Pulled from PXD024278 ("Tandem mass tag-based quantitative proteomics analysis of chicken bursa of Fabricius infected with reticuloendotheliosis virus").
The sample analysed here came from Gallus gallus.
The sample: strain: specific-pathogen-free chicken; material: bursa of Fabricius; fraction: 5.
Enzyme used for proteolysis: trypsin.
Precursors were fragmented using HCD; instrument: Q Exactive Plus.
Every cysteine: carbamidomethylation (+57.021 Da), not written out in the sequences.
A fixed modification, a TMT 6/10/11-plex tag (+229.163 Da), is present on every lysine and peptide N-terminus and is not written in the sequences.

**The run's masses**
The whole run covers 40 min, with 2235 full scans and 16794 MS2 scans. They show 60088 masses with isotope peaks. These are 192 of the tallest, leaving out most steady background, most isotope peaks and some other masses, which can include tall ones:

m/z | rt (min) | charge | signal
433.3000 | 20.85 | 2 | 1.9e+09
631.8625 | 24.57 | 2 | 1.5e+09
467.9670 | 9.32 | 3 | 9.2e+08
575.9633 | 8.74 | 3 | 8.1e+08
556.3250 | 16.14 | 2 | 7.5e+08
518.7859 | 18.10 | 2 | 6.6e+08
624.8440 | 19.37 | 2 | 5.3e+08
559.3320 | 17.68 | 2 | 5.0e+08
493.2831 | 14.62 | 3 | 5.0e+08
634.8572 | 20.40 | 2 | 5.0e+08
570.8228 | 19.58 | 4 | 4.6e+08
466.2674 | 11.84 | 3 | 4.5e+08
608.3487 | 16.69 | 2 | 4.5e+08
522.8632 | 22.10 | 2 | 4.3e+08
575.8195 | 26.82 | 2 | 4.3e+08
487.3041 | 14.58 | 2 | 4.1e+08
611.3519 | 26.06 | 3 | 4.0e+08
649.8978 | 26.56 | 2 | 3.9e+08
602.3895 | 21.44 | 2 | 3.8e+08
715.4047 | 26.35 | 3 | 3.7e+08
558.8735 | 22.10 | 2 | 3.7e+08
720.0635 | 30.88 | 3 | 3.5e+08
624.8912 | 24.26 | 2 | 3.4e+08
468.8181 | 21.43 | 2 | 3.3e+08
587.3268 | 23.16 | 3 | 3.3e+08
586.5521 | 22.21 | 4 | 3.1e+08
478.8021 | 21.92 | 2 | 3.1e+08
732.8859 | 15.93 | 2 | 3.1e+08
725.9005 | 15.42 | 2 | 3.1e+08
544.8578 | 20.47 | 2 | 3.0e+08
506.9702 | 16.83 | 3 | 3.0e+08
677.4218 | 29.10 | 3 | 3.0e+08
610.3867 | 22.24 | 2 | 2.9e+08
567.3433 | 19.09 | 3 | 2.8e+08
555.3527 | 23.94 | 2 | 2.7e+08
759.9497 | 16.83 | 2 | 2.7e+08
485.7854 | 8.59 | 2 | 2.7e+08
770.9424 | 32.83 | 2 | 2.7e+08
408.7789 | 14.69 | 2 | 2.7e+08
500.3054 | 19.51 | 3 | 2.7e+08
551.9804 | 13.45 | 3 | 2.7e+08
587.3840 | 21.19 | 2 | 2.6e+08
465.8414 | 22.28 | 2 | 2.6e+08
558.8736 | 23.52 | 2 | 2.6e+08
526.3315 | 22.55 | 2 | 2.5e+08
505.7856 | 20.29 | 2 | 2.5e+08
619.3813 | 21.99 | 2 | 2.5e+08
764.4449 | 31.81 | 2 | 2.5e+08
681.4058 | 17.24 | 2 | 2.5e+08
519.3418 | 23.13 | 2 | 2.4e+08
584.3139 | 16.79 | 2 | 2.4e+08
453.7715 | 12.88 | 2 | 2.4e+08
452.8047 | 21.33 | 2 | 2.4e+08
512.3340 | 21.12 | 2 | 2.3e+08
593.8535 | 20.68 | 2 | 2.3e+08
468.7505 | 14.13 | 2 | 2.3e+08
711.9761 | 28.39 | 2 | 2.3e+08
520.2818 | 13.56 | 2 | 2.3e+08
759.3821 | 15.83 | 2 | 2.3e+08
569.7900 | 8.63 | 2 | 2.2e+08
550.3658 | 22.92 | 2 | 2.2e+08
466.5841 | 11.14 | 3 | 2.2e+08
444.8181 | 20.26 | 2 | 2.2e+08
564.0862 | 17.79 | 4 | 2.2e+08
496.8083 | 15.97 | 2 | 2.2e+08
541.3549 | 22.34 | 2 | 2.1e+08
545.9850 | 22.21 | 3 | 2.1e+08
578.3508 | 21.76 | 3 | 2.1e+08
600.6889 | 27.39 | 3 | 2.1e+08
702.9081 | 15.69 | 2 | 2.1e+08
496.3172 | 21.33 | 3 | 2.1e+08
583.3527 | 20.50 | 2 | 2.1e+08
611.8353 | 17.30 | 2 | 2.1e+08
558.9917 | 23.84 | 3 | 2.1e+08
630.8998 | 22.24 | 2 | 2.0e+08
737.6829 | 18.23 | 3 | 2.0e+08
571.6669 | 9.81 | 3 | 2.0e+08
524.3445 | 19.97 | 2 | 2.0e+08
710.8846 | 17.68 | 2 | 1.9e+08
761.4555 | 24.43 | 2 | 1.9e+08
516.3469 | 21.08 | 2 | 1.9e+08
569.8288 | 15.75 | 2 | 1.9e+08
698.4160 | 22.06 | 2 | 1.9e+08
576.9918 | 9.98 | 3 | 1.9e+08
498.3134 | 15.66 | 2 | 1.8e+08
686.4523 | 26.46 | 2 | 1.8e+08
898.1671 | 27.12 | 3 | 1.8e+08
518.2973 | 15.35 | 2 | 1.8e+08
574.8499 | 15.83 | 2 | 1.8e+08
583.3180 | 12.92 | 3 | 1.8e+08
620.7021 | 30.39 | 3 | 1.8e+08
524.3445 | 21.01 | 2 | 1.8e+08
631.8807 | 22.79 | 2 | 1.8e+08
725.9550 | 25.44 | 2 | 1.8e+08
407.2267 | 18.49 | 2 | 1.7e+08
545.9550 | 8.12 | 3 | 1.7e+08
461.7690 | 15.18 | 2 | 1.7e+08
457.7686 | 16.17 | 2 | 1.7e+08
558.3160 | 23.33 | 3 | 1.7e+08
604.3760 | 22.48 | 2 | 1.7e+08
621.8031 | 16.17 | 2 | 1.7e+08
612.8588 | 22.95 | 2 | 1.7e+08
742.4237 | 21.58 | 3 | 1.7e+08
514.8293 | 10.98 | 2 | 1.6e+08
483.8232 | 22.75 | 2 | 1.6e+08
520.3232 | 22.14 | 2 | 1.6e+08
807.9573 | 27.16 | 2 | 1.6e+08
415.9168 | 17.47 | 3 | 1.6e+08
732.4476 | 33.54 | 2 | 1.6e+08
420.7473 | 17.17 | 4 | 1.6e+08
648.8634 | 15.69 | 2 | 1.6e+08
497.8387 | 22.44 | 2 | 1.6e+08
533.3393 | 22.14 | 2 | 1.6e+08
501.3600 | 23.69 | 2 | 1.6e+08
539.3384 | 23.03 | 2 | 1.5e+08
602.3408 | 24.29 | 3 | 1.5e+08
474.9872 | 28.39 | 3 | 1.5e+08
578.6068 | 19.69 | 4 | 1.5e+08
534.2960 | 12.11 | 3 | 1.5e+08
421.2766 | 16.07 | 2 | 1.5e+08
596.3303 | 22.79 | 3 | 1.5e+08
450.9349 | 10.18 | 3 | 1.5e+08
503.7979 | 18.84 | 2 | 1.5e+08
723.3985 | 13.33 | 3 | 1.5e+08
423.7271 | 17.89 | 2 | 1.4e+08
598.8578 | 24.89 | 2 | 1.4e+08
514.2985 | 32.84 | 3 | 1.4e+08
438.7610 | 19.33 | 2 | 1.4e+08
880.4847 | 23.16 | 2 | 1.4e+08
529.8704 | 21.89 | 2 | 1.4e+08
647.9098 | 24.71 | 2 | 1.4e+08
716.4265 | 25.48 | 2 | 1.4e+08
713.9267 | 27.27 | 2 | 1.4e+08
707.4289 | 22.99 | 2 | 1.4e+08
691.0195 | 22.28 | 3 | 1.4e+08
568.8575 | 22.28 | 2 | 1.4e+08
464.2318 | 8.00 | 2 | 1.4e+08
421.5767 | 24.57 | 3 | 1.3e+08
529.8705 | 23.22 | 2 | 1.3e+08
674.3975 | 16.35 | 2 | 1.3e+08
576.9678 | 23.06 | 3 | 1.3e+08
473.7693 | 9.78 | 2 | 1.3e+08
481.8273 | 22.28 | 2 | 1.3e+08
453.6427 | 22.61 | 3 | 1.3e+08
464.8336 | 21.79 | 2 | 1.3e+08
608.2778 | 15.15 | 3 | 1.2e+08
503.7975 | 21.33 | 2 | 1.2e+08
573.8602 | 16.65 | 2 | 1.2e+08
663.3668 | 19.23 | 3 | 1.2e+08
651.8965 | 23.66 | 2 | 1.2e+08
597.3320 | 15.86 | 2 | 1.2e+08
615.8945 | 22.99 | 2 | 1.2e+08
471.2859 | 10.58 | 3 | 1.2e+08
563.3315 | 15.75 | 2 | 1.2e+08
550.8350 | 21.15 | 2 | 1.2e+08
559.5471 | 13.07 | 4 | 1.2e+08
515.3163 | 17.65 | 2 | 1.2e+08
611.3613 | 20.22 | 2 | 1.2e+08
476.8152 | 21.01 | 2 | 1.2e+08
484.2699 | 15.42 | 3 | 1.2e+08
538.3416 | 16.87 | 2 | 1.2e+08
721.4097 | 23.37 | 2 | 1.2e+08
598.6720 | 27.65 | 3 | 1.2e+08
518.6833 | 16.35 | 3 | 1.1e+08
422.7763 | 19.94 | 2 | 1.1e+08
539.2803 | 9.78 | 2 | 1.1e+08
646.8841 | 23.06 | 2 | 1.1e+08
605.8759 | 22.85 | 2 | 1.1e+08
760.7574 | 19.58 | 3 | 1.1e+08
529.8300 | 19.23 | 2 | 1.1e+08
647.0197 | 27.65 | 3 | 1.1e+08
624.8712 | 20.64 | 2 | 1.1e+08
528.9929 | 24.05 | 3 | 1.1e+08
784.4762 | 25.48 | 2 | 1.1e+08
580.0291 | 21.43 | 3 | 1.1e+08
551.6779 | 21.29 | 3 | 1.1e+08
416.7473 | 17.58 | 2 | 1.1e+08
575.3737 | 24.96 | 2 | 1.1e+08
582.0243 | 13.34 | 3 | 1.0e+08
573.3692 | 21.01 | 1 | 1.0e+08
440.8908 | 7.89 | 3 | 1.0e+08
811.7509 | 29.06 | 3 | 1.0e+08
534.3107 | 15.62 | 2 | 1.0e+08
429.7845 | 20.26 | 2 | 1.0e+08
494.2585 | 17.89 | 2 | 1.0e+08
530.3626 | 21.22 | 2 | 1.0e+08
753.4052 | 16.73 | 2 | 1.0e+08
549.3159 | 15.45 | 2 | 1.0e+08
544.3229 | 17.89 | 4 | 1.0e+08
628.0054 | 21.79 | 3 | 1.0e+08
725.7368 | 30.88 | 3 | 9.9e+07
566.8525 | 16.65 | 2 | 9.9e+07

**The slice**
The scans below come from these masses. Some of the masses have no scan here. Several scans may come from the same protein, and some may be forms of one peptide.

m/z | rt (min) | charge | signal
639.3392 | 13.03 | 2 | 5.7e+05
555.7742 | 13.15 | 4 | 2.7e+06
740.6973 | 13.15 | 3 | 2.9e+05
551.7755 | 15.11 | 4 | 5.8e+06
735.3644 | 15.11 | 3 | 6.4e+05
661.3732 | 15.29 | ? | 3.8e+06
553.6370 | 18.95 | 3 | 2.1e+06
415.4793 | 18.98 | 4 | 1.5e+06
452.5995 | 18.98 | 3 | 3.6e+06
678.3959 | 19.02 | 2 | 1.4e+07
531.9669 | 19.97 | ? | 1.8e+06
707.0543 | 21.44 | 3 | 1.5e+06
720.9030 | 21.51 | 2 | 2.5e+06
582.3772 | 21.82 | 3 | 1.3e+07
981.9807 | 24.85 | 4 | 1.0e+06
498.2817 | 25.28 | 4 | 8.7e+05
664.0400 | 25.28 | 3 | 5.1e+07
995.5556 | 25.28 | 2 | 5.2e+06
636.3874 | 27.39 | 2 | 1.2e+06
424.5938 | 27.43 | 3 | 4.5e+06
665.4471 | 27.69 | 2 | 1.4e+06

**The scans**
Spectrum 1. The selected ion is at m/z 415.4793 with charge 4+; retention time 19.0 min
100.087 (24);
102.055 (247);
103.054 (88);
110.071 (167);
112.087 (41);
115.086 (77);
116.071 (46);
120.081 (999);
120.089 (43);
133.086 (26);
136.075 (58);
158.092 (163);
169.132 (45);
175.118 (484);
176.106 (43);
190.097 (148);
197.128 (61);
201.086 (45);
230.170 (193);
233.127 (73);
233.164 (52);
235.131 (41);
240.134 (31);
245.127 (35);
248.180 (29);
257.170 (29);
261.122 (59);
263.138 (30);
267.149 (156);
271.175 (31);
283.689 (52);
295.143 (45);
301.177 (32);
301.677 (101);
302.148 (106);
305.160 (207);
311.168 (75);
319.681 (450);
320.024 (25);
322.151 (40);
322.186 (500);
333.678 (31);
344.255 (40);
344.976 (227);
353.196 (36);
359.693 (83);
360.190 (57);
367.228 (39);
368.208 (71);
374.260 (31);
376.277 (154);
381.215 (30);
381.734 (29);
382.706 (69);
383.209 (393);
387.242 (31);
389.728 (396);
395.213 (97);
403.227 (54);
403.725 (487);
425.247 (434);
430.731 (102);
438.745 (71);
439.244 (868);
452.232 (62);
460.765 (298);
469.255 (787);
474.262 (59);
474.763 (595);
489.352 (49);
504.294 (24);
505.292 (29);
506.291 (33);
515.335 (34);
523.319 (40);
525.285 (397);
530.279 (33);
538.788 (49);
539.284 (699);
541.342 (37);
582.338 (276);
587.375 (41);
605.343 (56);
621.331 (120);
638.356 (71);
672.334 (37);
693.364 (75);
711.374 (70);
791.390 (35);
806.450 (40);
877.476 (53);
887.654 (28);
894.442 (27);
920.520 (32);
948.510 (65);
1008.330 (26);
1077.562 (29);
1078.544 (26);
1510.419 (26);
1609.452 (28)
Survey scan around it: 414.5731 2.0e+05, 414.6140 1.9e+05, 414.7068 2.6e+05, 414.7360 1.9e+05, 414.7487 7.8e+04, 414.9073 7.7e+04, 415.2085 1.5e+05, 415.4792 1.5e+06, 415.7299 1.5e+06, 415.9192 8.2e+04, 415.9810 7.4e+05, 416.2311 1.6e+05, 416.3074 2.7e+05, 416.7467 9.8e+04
Possible sequences:
1. HRDPAAAELFFR (confidence 0.99)
What each peak is: 120.081 [imm. F], 439.244 [b6^2+], 469.255 [y3], 539.284 [b8^2+], 474.763 [b7^2+], 322.186 [y2], 403.725 [b5^2+], 175.118 [y1], 319.681 [b3^2+], 582.338 [y4], 102.055 [imm. E], 305.160 [y2-NH3], 230.170 [tag ion], 110.071 [imm. H], 158.092 [y1-NH3], 267.149 [int. FF-CO], 621.331 [b3-NH3], 430.731 [b6-NH3^2+], 395.213 [b5-NH3^2+], 359.693 [b4-NH3^2+], 311.168 [b3-NH3^2+], 693.364 [y5-H2O], 368.208 [b4^2+], 638.356 [b3], 711.374 [y5], 382.706 [y6-H2O^2+], 948.510 [b7], 452.232 [y3-NH3], 877.476 [b6], 295.143 [int. FF], 201.086 [int. AE], 112.087 [imm. R-NH3], 235.131 [y3^2+], 806.450 [b5], 367.228 [b1], 530.279 [b8-H2O^2+], 920.520 [a7], 240.134 [int. PAA], 1077.562 [b8]

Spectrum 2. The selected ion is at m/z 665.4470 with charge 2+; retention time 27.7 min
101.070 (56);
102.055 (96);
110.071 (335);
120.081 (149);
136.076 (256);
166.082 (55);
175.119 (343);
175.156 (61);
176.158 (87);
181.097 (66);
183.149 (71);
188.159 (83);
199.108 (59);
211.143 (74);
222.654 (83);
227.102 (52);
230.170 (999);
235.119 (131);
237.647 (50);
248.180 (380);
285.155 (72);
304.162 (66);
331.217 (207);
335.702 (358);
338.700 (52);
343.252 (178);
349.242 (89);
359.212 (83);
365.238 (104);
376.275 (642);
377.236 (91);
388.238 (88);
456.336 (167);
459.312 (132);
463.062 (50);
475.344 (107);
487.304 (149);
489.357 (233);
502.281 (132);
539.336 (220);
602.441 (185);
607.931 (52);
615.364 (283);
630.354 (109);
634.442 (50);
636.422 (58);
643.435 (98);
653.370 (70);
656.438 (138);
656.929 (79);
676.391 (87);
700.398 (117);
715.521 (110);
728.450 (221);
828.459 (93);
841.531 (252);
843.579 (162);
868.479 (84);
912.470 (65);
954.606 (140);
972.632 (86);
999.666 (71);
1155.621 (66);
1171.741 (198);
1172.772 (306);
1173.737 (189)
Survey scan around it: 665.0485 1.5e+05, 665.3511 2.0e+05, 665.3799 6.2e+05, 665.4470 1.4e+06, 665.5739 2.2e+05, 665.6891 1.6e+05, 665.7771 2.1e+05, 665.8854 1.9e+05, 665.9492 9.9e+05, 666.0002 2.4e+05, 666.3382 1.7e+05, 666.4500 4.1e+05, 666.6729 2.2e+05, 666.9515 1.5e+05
Possible sequences:
1. TGVQILLK (confidence 0.95)
What each peak is: 230.170 [tag ion], 376.275 [y1], 615.364 [b4], 841.531 [b6], 489.357 [y2], 728.450 [b5], 331.217 [b1], 602.441 [y3], 843.579 [y5], 487.304 [b3], 954.606 [b7], 656.438 [prec-H2O^2+], 459.312 [a3], 715.521 [y4], 388.238 [b2], 656.929 [prec-NH3^2+], 285.155 [int. GVQ], 999.666 [y7], 101.070 [imm. Q]

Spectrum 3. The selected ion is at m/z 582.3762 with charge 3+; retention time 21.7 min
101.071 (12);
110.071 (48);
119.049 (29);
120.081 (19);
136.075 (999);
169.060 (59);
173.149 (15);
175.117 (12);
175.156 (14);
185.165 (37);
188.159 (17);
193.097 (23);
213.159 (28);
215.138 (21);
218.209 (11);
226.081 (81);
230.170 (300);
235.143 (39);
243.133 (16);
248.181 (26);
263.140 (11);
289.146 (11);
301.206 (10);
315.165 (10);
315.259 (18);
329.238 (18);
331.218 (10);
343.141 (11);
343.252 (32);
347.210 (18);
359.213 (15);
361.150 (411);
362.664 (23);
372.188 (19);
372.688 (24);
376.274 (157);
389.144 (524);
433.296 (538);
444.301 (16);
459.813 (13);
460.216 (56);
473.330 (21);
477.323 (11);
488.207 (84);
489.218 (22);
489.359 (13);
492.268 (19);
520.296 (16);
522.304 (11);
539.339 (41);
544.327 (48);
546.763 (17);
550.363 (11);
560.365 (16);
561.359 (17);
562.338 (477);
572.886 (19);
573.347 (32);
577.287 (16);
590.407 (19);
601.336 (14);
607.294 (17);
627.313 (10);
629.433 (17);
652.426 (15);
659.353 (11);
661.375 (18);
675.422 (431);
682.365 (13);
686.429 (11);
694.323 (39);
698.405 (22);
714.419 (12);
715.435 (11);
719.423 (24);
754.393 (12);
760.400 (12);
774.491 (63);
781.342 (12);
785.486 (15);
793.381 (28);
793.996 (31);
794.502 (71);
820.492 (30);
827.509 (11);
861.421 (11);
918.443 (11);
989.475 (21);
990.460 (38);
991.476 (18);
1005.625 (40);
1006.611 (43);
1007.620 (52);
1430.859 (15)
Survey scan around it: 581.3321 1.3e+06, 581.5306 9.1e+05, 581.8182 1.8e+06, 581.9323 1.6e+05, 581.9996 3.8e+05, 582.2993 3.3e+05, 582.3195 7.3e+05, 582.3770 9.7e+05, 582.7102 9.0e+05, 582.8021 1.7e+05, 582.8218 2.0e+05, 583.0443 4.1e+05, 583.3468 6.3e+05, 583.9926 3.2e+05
Possible sequences:
1. EEILLANKK (confidence 0.90)
What each peak is: 230.170 [tag ion], 376.274 [y1], 573.347 [a3], 572.886 [y6^2+], 629.433 [y7^2+], 359.213 [b1], 601.336 [b3], 459.813 [y4^2+], 714.419 [b4], 686.429 [a4], 827.509 [b5], 331.218 [a1]

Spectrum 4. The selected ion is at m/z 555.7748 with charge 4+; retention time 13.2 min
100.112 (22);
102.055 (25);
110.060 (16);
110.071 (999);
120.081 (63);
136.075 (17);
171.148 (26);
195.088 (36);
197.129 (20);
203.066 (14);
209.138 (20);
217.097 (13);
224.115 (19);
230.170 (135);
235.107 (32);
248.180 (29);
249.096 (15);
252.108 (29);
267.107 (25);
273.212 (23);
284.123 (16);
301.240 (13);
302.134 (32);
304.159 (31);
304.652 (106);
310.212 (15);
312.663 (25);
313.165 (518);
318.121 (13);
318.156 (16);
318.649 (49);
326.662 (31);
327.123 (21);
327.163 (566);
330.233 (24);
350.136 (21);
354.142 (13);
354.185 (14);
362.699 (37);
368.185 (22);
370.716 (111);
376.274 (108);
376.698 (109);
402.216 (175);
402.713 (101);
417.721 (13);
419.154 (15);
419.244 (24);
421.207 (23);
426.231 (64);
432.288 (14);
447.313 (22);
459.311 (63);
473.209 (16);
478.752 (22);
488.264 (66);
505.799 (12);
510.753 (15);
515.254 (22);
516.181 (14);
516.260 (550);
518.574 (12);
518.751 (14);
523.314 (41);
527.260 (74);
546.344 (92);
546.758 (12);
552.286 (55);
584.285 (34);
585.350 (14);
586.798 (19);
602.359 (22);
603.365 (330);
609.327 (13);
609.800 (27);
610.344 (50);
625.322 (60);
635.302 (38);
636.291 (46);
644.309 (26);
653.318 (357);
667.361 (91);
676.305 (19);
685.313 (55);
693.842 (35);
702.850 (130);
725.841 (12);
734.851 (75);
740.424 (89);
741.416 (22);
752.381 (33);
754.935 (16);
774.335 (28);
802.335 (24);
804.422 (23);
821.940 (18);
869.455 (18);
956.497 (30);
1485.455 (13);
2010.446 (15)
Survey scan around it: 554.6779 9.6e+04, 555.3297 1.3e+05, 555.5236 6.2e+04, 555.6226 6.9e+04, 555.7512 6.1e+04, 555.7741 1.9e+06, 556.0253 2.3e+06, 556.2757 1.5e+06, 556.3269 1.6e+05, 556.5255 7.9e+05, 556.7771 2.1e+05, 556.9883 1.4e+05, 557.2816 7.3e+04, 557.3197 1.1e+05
Possible sequences:
1. GDNHVVSDFSEHGSM[Oxidation]K (confidence 0.99)
What each peak is: 110.071 [imm. H], 327.163 [b4^2+], 516.260 [b3], 653.318 [b4], 603.365 [y4-CH4SO], 402.216 [b2], 230.170 [tag ion], 702.850 [y11-CH4SO^2+], 370.716 [y5-CH4SO^2+], 376.698 [b5^2+], 376.274 [y1], 402.713 [y5^2+], 546.344 [y3-CH4SO], 667.361 [y4], 740.424 [y5-CH4SO], 734.851 [y11^2+], 527.260 [b8^2+], 488.264 [a3], 426.231 [b6^2+], 459.311 [y2-CH4SO], 120.081 [imm. F], 625.322 [a4], 685.313 [y10^2+], 552.286 [y8-CH4SO^2+], 610.344 [y3], 318.649 [b4-NH3^2+], 636.291 [b4-NH3], 523.314 [y2], 635.302 [b4-H2O], 195.088 [int. HG], 584.285 [y8^2+], 752.381 [b5], 302.134 [int. VSD], 235.107 [int. FS], 956.497 [y7-CH4SO], 252.108 [int. NH], 644.309 [b10^2+], 267.107 [int. EH], 102.055 [imm. E], 804.422 [y5], 478.752 [y7-CH4SO^2+], 368.185 [b5-NH3^2+], 350.136 [int. SDF], 224.115 [int. NH-CO], 676.305 [y10-H2O^2+], 318.156 [b4-H2O^2+], 284.123 [int. VSD-H2O], 249.096 [int. EH-H2O], 510.753 [y7^2+], 518.751 [b8-NH3^2+], 203.066 [int. SD], 217.097 [int. FS-H2O], 354.142 [int. SEH], 417.721 [b6-NH3^2+], 725.841 [y11-H2O^2+], 518.574 [b12^3+]

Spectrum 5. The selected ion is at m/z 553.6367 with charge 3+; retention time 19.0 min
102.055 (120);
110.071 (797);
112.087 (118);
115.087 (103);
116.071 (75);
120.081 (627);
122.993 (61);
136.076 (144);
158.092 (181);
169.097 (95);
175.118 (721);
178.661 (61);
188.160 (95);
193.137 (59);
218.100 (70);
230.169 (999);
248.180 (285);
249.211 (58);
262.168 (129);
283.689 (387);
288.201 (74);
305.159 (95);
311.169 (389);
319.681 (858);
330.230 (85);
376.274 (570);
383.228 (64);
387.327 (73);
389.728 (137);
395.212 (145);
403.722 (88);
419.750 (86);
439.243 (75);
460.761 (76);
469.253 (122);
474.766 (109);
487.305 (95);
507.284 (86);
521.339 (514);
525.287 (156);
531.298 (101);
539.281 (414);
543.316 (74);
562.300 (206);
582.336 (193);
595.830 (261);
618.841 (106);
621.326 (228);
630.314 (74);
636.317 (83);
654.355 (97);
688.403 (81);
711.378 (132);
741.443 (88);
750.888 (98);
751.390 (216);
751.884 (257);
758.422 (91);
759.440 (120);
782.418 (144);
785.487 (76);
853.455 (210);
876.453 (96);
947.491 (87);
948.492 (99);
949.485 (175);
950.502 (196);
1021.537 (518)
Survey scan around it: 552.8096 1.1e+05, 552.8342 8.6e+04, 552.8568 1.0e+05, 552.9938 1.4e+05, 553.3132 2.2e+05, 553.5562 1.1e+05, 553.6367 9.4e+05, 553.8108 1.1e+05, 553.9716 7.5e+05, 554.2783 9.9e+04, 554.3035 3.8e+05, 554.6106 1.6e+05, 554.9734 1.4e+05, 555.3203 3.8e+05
The same neutral mass as scan 1, in a different charge state and at about the same time. The peaks in common include scan 1's b5^2+, b6^2+, b7^2+, b8^2+, y1, y3, y4 and y5.
Possible sequences:
1. HRDPAAAELFFR (confidence 0.99)
What each peak is: 230.169 [tag ion], 319.681 [b3^2+], 110.071 [imm. H], 175.118 [y1], 120.081 [imm. F], 1021.537 [y9], 539.281 [b8^2+], 311.169 [b3-NH3^2+], 595.830 [b9^2+], 621.326 [b3-NH3], 853.455 [y7], 582.336 [y4], 158.092 [y1-NH3], 395.212 [b5-NH3^2+], 782.418 [y6], 711.378 [y5], 262.168 [b2^2+], 469.253 [y3], 102.055 [imm. E], 112.087 [imm. R-NH3], 474.766 [b7^2+], 305.159 [y2-NH3], 169.097 [int. PA], 403.722 [b5^2+], 439.243 [b6^2+]

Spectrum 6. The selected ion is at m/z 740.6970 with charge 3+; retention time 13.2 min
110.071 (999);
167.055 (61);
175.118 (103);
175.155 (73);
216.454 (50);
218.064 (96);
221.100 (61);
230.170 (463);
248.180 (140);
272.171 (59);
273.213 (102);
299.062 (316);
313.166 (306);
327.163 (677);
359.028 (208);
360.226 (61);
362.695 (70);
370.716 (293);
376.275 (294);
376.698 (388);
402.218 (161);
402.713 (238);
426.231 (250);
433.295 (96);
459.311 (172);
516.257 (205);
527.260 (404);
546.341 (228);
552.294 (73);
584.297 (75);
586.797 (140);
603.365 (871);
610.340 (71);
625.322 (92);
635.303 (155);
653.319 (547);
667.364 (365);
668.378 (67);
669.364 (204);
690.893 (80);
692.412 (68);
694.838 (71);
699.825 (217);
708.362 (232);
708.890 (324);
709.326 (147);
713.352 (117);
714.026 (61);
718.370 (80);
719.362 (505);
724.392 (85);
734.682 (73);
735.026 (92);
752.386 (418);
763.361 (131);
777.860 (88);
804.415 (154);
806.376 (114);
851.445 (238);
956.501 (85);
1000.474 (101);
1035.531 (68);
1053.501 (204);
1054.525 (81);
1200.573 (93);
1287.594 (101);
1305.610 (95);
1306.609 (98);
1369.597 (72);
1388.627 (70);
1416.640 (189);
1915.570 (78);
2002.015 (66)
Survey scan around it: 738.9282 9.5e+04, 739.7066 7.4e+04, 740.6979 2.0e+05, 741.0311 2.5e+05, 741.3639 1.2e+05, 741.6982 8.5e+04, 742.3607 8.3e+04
Same neutral mass as scan 4, at another charge and at about the same time. Shared peaks include that scan's b6^2+, b8^2+, y1, y3, y4, y5, y5^2+ and y8^2+.
Possible sequences:
1. GDNHVVSDFSEHGSM[Oxidation]K (confidence 0.99)
What each peak is: 110.071 [imm. H], 603.365 [y4-CH4SO], 327.163 [b4^2+], 653.319 [b4], 719.362 [prec-CH4SO^3+], 230.170 [tag ion], 752.386 [b5], 527.260 [b8^2+], 376.698 [b5^2+], 667.364 [y4], 376.275 [y1], 370.716 [y5-CH4SO^2+], 426.231 [b6^2+], 402.713 [y5^2+], 851.445 [b6], 546.341 [y3-CH4SO], 699.825 [b11-H2O^2+], 516.257 [b3], 1053.501 [b8], 1416.640 [b11], 459.311 [y2-CH4SO], 402.218 [b2], 635.303 [b4-H2O], 804.415 [y5], 1287.594 [b10], 1200.573 [b9], 735.026 [prec-NH3^3+], 625.322 [a4], 956.501 [y7-CH4SO], 724.392 [a5], 584.297 [y8^2+], 734.682 [prec-H2O^3+], 610.340 [y3]

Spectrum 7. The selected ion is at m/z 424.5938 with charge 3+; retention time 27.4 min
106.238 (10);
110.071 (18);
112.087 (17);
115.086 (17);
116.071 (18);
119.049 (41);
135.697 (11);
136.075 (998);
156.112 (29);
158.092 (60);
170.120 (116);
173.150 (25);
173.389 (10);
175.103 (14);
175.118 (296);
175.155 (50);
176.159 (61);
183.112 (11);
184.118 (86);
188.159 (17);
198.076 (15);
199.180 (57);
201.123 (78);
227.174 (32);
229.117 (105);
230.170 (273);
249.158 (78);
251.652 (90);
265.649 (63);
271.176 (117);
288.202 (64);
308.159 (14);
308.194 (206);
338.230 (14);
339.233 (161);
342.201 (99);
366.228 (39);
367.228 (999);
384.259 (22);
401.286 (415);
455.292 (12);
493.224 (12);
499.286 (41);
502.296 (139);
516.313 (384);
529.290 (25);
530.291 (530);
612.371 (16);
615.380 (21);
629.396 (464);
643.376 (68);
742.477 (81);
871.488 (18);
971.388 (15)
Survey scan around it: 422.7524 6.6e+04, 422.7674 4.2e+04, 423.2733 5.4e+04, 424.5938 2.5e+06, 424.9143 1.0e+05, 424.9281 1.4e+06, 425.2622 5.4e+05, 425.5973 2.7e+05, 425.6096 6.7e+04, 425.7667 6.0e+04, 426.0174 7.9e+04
Possible sequences:
1. HYILDLLR (confidence 0.99)
What each peak is: 367.228 [b1], 136.075 [imm. Y], 530.291 [b2], 629.396 [y5], 401.286 [y3], 516.313 [y4], 175.118 [y1], 230.170 [tag ion], 339.233 [a1], 502.296 [a2], 271.176 [y2-NH3], 229.117 [int. LD], 342.201 [int. ILD], 184.118 [b1^2+], 742.477 [y6], 201.123 [int. LD-CO], 643.376 [b3], 288.202 [y2], 265.649 [b2^2+], 158.092 [y1-NH3], 199.180 [int. IL-CO], 499.286 [y4-NH3], 227.174 [int. IL], 384.259 [y3-NH3], 615.380 [a3], 110.071 [imm. H], 871.488 [b5], 112.087 [imm. R-NH3], 612.371 [y5-NH3]

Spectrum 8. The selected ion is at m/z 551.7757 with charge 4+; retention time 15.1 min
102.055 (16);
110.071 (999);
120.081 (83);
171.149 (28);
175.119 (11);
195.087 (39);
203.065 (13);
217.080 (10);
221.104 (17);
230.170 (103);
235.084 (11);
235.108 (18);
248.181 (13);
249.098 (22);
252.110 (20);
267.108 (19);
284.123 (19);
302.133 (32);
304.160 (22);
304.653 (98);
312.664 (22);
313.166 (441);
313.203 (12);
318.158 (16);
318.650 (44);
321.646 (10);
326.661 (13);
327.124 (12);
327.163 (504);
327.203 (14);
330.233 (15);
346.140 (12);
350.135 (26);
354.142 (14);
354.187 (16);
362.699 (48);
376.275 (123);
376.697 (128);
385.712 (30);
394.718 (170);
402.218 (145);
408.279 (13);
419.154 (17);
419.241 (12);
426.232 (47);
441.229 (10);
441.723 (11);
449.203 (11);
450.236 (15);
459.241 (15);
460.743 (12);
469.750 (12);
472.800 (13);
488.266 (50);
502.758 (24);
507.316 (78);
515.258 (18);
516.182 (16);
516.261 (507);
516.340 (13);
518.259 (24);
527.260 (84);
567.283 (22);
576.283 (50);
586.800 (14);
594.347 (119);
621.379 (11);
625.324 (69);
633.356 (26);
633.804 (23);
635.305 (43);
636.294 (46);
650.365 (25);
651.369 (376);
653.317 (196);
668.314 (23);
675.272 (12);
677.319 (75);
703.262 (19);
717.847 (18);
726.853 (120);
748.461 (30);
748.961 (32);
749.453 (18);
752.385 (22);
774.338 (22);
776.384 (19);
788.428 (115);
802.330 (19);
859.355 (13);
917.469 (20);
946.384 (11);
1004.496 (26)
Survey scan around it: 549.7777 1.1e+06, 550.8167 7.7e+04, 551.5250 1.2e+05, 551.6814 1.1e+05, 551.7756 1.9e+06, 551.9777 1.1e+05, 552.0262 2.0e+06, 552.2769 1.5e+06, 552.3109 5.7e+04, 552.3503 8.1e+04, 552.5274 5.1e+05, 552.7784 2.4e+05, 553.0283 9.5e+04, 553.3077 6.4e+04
Compared with scan 6, the neutral mass is about 16.00 Da lighter. The peaks in common include scan 6's b3, b4, b4^2+, b5, b5^2+, b6^2+, b8^2+ and y1. Shifted by that mass, divided by the ion's charge: scan 6's y3 to 594.347, y4 to 651.369, y5 to 788.428, y5^2+ to 394.718.
Possible sequences:
1. GDNHVVSDFSEHGSMK (confidence 0.99)
What each peak is: 110.071 [imm. H], 516.261 [b3], 327.163 [b4^2+], 651.369 [y4], 653.317 [b4], 394.718 [y5^2+], 402.218 [b2], 376.697 [b5^2+], 376.275 [y1], 726.853 [y11^2+], 594.347 [y3], 788.428 [y5], 230.170 [tag ion], 527.260 [b8^2+], 120.081 [imm. F], 507.316 [y2], 677.319 [y10^2+], 625.324 [a4], 488.266 [a3], 426.232 [b6^2+], 636.294 [b4-NH3], 318.650 [b4-NH3^2+], 635.305 [b4-H2O], 195.087 [int. HG], 302.133 [int. VSD], 385.712 [y5-H2O^2+], 633.356 [y4-H2O], 350.135 [int. SDF], 1004.496 [y7], 502.758 [y7^2+], 518.259 [b8-H2O^2+], 633.804 [y9^2+], 668.314 [y10-H2O^2+], 752.385 [b5], 249.098 [int. EH-H2O], 567.283 [y8-H2O^2+], 917.469 [y6], 252.110 [int. NH], 776.384 [y12^2+], 267.108 [int. EH], 284.123 [int. VSD-H2O], 235.108 [int. FS], 717.847 [y11-H2O^2+], 102.055 [imm. E], 318.158 [b4-H2O^2+], 459.241 [y6^2+], 450.236 [y6-H2O^2+], 354.142 [int. SEH], 203.065 [int. SD], 460.743 [b7-H2O^2+], 469.750 [b7^2+], 449.203 [int. VSDF], 217.080 [int. SE]

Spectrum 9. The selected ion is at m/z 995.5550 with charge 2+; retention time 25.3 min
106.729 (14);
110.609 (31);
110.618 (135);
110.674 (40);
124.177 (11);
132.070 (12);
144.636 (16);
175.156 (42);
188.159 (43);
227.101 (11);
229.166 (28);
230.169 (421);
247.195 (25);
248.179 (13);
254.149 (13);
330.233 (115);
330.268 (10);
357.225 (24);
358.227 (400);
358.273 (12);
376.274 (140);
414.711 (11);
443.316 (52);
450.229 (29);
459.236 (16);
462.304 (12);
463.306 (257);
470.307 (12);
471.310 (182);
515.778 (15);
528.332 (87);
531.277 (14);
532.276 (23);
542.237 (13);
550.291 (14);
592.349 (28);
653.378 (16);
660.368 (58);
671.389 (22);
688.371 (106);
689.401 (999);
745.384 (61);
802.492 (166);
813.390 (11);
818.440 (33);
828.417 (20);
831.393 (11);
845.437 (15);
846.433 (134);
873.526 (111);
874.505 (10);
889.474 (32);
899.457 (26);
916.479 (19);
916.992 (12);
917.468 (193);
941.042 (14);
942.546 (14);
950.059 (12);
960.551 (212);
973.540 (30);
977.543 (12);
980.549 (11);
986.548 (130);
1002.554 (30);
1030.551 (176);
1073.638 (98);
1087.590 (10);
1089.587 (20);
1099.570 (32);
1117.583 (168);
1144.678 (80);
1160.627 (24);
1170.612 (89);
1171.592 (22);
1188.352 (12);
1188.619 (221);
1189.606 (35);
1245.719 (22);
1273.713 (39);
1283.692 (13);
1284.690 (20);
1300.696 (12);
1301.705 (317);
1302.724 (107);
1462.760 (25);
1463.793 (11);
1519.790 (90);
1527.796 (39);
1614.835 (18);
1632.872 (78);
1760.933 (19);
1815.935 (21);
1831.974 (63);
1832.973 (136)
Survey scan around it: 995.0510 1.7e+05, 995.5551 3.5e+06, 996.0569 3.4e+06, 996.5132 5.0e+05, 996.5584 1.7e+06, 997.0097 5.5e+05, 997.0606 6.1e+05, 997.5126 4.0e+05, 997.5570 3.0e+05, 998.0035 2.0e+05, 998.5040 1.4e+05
Possible sequences:
1. QLGCGTALSALPESK (confidence 0.99)
What each peak is: 689.401 [y4], 230.169 [tag ion], 358.227 [b1], 1301.705 [b11], 463.306 [y2], 1188.619 [b10], 960.551 [y7], 917.468 [b7], 471.310 [b2], 1030.551 [b8], 1117.583 [b9], 802.492 [y5], 376.274 [y1], 846.433 [b6], 986.548 [prec-H2O^2+], 330.233 [a1], 873.526 [y6], 1073.638 [y8], 1519.790 [y13], 1170.612 [b10-H2O], 528.332 [b3], 1144.678 [y9], 1632.872 [y14], 745.384 [b5], 443.316 [a2], 1273.713 [a11], 1527.796 [b13], 818.440 [a6], 1099.570 [b9-H2O], 889.474 [a7], 1002.554 [a8], 592.349 [y3], 899.457 [b7-H2O], 1462.760 [y12], 1160.627 [a10], 1171.592 [b10-NH3], 671.389 [y4-H2O], 1245.719 [y10], 1089.587 [a9], 1284.690 [b11-H2O 13C], 828.417 [b6-H2O], 1614.835 [b14], 942.546 [y7-H2O], 1283.692 [b11-H2O], 227.101 [int. PE]

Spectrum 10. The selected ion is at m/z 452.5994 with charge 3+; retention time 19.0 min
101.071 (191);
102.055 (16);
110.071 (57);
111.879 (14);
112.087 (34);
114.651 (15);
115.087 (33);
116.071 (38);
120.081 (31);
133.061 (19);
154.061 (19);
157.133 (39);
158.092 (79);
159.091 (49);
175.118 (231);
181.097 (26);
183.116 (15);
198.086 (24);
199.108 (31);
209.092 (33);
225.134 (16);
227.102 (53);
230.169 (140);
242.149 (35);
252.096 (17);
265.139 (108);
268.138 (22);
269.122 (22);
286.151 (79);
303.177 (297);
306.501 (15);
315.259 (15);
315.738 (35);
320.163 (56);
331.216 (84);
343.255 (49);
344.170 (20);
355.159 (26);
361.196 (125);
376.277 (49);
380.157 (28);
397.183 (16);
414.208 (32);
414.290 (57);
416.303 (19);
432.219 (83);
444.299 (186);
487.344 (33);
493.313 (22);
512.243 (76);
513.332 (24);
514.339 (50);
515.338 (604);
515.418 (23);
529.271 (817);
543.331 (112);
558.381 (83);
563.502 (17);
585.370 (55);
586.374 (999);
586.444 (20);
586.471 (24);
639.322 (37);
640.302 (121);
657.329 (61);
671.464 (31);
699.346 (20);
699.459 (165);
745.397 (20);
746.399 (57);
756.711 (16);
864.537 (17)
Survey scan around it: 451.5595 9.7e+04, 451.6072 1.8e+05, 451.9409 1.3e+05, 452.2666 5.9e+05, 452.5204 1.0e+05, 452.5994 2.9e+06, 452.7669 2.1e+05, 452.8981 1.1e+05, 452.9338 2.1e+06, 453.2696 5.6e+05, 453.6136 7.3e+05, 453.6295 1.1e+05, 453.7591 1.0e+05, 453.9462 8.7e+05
Possible sequences:
1. TLAALQPEQR (confidence 0.99)
What each peak is: 586.374 [b4], 529.271 [y4], 515.338 [b3], 303.177 [y2], 175.118 [y1], 101.071 [imm. Q], 444.299 [b2], 699.459 [b5], 230.169 [tag ion], 640.302 [y5-NH3], 265.139 [y4^2+], 331.216 [b1], 558.381 [a4], 432.219 [y3], 286.151 [y2-NH3], 158.092 [y1-NH3], 512.243 [y4-NH3], 657.329 [y5], 320.163 [y5-H2O^2+], 227.102 [int. PE], 639.322 [y5-H2O], 242.149 [int. LQ], 112.087 [imm. R-NH3], 487.344 [a3], 209.092 [int. PE-H2O], 414.208 [y3-H2O], 671.464 [a5], 199.108 [int. PE-CO], 355.159 [int. QPE], 416.303 [a2], 102.055 [imm. E]

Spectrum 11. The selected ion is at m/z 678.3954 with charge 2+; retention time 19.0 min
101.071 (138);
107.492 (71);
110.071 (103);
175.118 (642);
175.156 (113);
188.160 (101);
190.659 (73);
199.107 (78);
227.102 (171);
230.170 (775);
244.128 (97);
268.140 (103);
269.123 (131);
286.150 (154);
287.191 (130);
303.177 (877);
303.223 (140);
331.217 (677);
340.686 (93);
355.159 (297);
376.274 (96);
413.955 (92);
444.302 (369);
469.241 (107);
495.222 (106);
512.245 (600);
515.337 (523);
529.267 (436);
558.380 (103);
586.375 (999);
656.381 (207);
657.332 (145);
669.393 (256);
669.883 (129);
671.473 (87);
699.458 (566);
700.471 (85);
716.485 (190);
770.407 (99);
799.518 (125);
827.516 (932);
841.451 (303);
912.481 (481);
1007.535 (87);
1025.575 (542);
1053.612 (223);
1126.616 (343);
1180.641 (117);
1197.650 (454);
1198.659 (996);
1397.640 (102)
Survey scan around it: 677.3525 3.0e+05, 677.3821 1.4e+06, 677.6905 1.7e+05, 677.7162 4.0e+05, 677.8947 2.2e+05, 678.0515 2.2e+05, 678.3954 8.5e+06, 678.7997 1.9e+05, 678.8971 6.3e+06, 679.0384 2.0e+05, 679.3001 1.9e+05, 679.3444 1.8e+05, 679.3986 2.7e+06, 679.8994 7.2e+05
The same neutral mass as scan 10, at another charge and at about the same time. Recurring here: scan 10's b2, b3, b4, b5, y1, y2, y4 and y5.
Possible sequences:
1. TLAALQPEQR (confidence 0.99)
What each peak is: 586.375 [b4], 827.516 [b6], 303.177 [y2], 230.170 [tag ion], 331.217 [b1], 175.118 [y1], 512.245 [y4-NH3], 699.458 [b5], 1025.575 [y9], 515.337 [b3], 912.481 [y8], 529.267 [y4], 444.302 [b2], 841.451 [y7], 355.159 [int. QPE], 669.393 [prec-H2O^2+], 1053.612 [b8], 227.102 [int. PE], 286.150 [y2-NH3], 657.332 [y5], 303.223 [a1], 101.071 [imm. Q], 669.883 [prec-NH3^2+], 799.518 [a6], 558.380 [a4], 770.407 [y6], 199.107 [int. PE-CO]

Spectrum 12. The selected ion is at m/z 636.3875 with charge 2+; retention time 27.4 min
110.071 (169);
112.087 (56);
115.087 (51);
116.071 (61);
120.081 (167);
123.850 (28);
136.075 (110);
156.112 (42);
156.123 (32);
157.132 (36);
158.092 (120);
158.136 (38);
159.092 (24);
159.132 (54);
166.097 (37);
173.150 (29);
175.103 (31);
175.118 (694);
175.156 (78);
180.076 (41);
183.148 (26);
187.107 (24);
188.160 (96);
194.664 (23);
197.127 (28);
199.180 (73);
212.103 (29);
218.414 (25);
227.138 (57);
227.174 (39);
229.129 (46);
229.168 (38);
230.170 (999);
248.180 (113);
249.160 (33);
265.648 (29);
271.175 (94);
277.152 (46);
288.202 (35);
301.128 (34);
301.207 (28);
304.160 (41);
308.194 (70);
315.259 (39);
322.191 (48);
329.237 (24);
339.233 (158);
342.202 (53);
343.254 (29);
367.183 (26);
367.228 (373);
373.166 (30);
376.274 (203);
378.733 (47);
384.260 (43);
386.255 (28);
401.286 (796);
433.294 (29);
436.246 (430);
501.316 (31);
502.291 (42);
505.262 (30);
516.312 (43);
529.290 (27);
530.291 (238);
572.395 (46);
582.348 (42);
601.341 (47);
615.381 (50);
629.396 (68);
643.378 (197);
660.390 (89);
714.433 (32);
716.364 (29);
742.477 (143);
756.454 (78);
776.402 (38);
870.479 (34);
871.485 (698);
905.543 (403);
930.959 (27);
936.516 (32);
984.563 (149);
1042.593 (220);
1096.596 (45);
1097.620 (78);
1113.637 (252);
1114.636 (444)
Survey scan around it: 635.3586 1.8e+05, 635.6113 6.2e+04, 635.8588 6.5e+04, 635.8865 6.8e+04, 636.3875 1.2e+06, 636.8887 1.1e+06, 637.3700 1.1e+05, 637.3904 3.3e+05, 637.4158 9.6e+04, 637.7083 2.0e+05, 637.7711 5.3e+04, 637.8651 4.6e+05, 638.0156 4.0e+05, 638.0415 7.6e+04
The same neutral mass as scan 7, at another charge and at about the same time. Recurring here: scan 7's b3, b5, y1, y2, y3, y4, y5 and y6.
Possible sequences:
1. HYILDLLR (confidence 0.99)
What each peak is: 230.170 [tag ion], 401.286 [y3], 871.485 [b5], 175.118 [y1], 436.246 [b5^2+], 905.543 [y7], 367.228 [b1], 530.291 [b2], 643.378 [b3], 110.071 [imm. H], 339.233 [a1], 984.563 [b6], 742.477 [y6], 158.092 [y1-NH3], 136.075 [imm. Y], 271.175 [y2-NH3], 756.454 [b4], 199.180 [int. IL-CO], 629.396 [y5], 112.087 [imm. R-NH3], 342.202 [int. ILD], 615.381 [a3], 378.733 [b4^2+], 277.152 [int. YI], 384.260 [y3-NH3], 516.312 [y4], 502.291 [a2], 227.174 [int. IL], 288.202 [y2], 249.160 [int. YI-CO], 505.262 [int. YILD]

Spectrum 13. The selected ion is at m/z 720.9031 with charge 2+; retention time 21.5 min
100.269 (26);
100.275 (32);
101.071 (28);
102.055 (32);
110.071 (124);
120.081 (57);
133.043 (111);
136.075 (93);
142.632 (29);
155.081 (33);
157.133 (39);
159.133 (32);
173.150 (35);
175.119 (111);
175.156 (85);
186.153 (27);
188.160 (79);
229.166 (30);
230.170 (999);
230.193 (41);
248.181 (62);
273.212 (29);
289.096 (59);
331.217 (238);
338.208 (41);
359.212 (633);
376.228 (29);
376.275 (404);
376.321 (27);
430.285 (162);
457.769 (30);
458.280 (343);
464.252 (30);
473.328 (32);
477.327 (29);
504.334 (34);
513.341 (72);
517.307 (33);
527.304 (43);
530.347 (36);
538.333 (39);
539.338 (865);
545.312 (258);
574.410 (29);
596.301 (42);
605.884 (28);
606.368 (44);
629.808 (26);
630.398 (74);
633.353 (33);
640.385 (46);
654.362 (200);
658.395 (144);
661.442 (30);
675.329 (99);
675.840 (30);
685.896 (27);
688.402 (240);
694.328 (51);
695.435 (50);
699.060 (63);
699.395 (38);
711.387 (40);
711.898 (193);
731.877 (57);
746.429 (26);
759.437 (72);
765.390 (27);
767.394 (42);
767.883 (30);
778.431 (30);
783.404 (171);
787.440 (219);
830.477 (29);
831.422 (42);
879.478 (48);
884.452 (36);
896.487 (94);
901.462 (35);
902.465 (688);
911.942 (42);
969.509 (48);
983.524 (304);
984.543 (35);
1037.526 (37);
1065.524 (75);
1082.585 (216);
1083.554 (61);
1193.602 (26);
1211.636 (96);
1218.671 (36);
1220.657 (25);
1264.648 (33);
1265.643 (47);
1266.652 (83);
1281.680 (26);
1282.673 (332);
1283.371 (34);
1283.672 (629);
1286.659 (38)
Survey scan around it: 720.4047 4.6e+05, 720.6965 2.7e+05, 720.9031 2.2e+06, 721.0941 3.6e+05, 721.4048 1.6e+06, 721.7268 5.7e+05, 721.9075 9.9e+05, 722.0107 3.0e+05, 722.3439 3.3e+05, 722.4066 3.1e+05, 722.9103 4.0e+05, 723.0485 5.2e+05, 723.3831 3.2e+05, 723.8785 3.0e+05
Possible sequences:
1. EVSLEDYK (confidence 0.99)
What each peak is: 230.170 [tag ion], 539.338 [y2], 902.465 [b6], 359.212 [b1], 376.275 [y1], 458.280 [b2], 983.524 [y6], 545.312 [b3], 331.217 [a1], 787.440 [b5], 1082.585 [y7], 654.362 [y3], 711.898 [prec-H2O^2+], 783.404 [y4], 430.285 [a2], 658.395 [b4], 896.487 [y5], 136.075 [imm. Y], 1065.524 [b7], 630.398 [a4], 759.437 [a5], 640.385 [b4-H2O], 527.304 [b3-H2O], 1037.526 [a7], 884.452 [b6-H2O], 102.055 [imm. E], 765.390 [y4-H2O]

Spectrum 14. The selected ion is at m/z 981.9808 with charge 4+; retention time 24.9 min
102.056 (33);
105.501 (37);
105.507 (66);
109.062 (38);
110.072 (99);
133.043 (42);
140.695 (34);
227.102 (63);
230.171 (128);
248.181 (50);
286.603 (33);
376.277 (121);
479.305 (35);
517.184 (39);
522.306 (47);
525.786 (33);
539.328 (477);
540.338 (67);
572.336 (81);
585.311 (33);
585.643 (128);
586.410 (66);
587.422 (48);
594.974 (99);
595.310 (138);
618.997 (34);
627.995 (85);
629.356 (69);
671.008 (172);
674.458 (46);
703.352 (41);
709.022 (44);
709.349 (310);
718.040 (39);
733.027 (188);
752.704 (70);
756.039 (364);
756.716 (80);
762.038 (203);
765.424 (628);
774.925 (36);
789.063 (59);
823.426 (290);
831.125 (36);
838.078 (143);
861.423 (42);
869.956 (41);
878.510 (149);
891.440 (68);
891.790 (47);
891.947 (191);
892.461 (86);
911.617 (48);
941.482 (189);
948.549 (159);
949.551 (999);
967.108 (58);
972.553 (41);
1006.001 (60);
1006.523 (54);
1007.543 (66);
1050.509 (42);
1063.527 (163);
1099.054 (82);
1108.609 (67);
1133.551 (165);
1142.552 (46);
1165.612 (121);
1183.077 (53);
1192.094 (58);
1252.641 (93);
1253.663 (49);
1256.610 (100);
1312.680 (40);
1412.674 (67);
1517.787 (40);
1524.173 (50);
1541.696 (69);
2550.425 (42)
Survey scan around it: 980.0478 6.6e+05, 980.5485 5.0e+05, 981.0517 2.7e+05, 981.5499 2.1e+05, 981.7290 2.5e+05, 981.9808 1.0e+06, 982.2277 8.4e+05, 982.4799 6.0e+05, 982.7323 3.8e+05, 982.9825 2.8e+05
Possible sequences:
1. SKPWGENICN[Deamidated]HVEDASVECSGTEIPEPGPLR via the M+1 peak (confidence 0.80)
2. SKPWGEN[Deamidated]ICNHVEDASVECSGTEIPEPGPLR via the M+1 peak (confidence 0.05)
What each peak is for the leading candidate: 765.424 [y7], 539.328 [y5], 709.349 [b14^3+], 823.426 [b10^2+], 762.038 [b16^3+], 891.947 [b11^2+], 941.482 [b12^2+], 733.027 [b15^3+], 671.008 [b13^3+], 1133.551 [b16-H2O^2+], 1063.527 [b14^2+], 878.510 [y8], 838.078 [b18^3+], 595.310 [b11^3+ 13C], 230.171 [tag ion], 1165.612 [y11], 1256.610 [b18^2+], 110.072 [imm. H], 594.974 [b11^3+], 1252.641 [y12], 627.995 [b12^3+], 1099.054 [b15^2+], 572.336 [b6^2+], 1541.696 [y14], 629.356 [b7^2+], 891.440 [y17-NH3^2+], 1108.609 [y10], 1412.674 [y13], 1007.543 [y9], 227.102 [int. PE], 1006.001 [b13^2+], 1192.094 [b17^2+], 1183.077 [b17-H2O^2+], 522.306 [y5-NH3], 674.458 [b2], 1142.552 [b16^2+], 133.043 [imm. C(cam)], 479.305 [b4^2+], 102.056 [imm. E]

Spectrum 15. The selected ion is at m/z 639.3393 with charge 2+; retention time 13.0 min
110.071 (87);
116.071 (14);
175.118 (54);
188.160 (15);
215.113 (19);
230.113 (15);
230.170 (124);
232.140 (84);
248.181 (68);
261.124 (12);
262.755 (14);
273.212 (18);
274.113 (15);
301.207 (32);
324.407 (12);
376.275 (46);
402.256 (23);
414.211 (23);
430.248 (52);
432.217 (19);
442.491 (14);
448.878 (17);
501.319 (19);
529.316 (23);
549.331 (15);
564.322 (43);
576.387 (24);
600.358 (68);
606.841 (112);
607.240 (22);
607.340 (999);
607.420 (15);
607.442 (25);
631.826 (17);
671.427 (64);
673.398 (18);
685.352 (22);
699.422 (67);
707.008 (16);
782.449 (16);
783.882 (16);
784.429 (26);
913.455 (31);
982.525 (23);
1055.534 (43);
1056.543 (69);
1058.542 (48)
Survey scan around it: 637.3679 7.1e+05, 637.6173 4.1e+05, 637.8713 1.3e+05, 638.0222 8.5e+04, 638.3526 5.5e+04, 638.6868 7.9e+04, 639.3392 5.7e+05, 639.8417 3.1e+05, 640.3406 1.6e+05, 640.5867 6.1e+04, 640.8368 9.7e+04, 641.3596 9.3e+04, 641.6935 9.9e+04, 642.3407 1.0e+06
Possible sequences:
1. AEVAVM[Oxidation]AEGR (confidence 0.98)
What each peak is: 607.340 [prec-CH4SO^2+], 230.170 [tag ion], 232.140 [y2], 600.358 [b4], 699.422 [b5], 671.427 [a5], 175.118 [y1], 430.248 [b2], 301.207 [b1], 784.429 [y8-CH4SO], 402.256 [a2], 529.316 [b3], 414.211 [y4-H2O], 432.217 [y4], 215.113 [y2-NH3], 501.319 [a3], 273.212 [a1]

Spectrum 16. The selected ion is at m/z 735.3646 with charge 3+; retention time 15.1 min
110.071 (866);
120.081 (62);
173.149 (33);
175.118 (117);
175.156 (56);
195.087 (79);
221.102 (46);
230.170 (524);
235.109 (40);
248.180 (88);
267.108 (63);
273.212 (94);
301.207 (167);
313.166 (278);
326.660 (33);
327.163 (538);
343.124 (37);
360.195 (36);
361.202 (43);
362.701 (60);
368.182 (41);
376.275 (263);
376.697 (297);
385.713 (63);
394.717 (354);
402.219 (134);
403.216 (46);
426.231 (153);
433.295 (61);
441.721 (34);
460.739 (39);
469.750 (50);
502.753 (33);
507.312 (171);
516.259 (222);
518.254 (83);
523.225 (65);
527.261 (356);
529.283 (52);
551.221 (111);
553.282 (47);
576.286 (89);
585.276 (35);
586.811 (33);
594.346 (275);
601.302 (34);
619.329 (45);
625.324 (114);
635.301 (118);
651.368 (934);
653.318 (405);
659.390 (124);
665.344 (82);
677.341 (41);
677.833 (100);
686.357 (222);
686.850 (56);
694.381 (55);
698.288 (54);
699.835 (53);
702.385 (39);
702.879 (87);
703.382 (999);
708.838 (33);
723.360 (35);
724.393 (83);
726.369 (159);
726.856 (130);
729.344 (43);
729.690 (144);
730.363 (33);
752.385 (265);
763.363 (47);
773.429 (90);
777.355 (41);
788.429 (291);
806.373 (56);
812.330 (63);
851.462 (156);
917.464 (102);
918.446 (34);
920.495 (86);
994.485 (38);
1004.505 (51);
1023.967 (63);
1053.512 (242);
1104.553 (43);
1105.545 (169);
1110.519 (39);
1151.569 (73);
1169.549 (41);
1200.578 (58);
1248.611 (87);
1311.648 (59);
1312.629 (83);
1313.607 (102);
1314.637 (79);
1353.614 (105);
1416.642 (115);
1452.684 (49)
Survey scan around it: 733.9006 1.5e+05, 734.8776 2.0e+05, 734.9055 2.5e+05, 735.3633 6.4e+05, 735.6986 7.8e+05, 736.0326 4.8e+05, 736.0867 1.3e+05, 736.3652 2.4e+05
The same neutral mass as scan 8, in a different charge state and at about the same time. The peaks in common include that scan's y3, y4, y5, y5^2+, y6, y7, y7^2+ and y11^2+.
Possible sequences:
1. GDNHVVSDFSEHGSMK (confidence 0.99)
What each peak is: 651.368 [y4], 110.071 [imm. H], 327.163 [b4^2+], 230.170 [tag ion], 653.318 [b4], 527.261 [b8^2+], 394.717 [y5^2+], 376.697 [b5^2+], 788.429 [y5], 594.346 [y3], 752.385 [b5], 376.275 [y1], 1053.512 [b8], 516.259 [b3], 507.312 [y2], 851.462 [b6], 426.231 [b6^2+], 729.690 [prec-NH3^3+], 402.219 [b2], 726.856 [y11^2+], 635.301 [b4-H2O], 1416.642 [b11], 625.324 [a4], 1353.614 [y10], 917.464 [y6], 576.286 [y8^2+], 724.393 [a5], 518.254 [b8-H2O^2+], 195.087 [int. HG], 1151.569 [y8], 267.108 [int. EH], 385.713 [y5-H2O^2+], 120.081 [imm. F], 1200.578 [b9], 699.835 [b11-H2O^2+], 1004.505 [y7], 469.750 [b7^2+], 1452.684 [y11], 777.355 [b12^2+], 368.182 [b5-NH3^2+], 235.109 [int. FS], 460.739 [b7-H2O^2+], 708.838 [b11^2+], 502.753 [y7^2+]

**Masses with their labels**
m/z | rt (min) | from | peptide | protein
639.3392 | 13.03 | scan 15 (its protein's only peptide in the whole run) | AEVAVM[Oxidation]AEGR | ADAM13 (rests on one peptide)
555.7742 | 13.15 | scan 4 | GDNHVVSDFSEHGSM[Oxidation]K | ALDH18A1
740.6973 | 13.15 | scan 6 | GDNHVVSDFSEHGSM[Oxidation]K | ALDH18A1
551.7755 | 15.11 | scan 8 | GDNHVVSDFSEHGSMK | ALDH18A1
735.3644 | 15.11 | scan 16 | GDNHVVSDFSEHGSMK | ALDH18A1
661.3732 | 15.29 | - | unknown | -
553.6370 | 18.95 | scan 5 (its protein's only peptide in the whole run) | HRDPAAAELFFR | NAPRT (rests on one peptide)
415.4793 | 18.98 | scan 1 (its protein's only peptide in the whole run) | HRDPAAAELFFR | NAPRT (rests on one peptide)
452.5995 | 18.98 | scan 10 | TLAALQPEQR | ALDH18A1
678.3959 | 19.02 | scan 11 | TLAALQPEQR | ALDH18A1
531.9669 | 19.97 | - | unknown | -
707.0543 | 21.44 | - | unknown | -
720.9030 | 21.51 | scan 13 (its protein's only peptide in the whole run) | EVSLEDYK | CIZ1 (rests on one peptide)
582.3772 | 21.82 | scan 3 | EEILLANKK | ALDH18A1
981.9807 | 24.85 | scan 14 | SKPWGENICN[Deamidated]HVEDASVECSGTEIPEPGPLR via the M+1 peak (uncertain) | PIT54
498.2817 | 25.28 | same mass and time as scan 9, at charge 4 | QLGCGTALSALPESK | PIT54
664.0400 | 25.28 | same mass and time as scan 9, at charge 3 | QLGCGTALSALPESK | PIT54
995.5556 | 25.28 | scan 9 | QLGCGTALSALPESK | PIT54
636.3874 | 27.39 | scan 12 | HYILDLLR | CLUH
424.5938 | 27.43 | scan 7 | HYILDLLR | CLUH
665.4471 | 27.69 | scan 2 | TGVQILLK | CLUH

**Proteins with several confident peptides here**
- Scans 2, 7 and 12: 2 peptides of Clustered mitochondria protein homolog (CLUH, A0A8V1AMV9). These scans cover residues 810-817 and 1185-1192 of its 1552 residues.
- Scans 3, 4, 6, 8, 10, 11 and 16: 3 peptides of Delta-1-pyrroline-5-carboxylate synthase (ALDH18A1, A0A8V0X9K4). These scans cover residues 381-390, 406-414 and 793-808 of its 822 residues.
- Scans 9 and 14: 2 peptides of Soluble scavenger receptor cysteine-rich domain-containing protein SSC5D (PIT54, A0A8V0XEL0). These scans cover residues 148-178 and 327-341 of its 508 residues.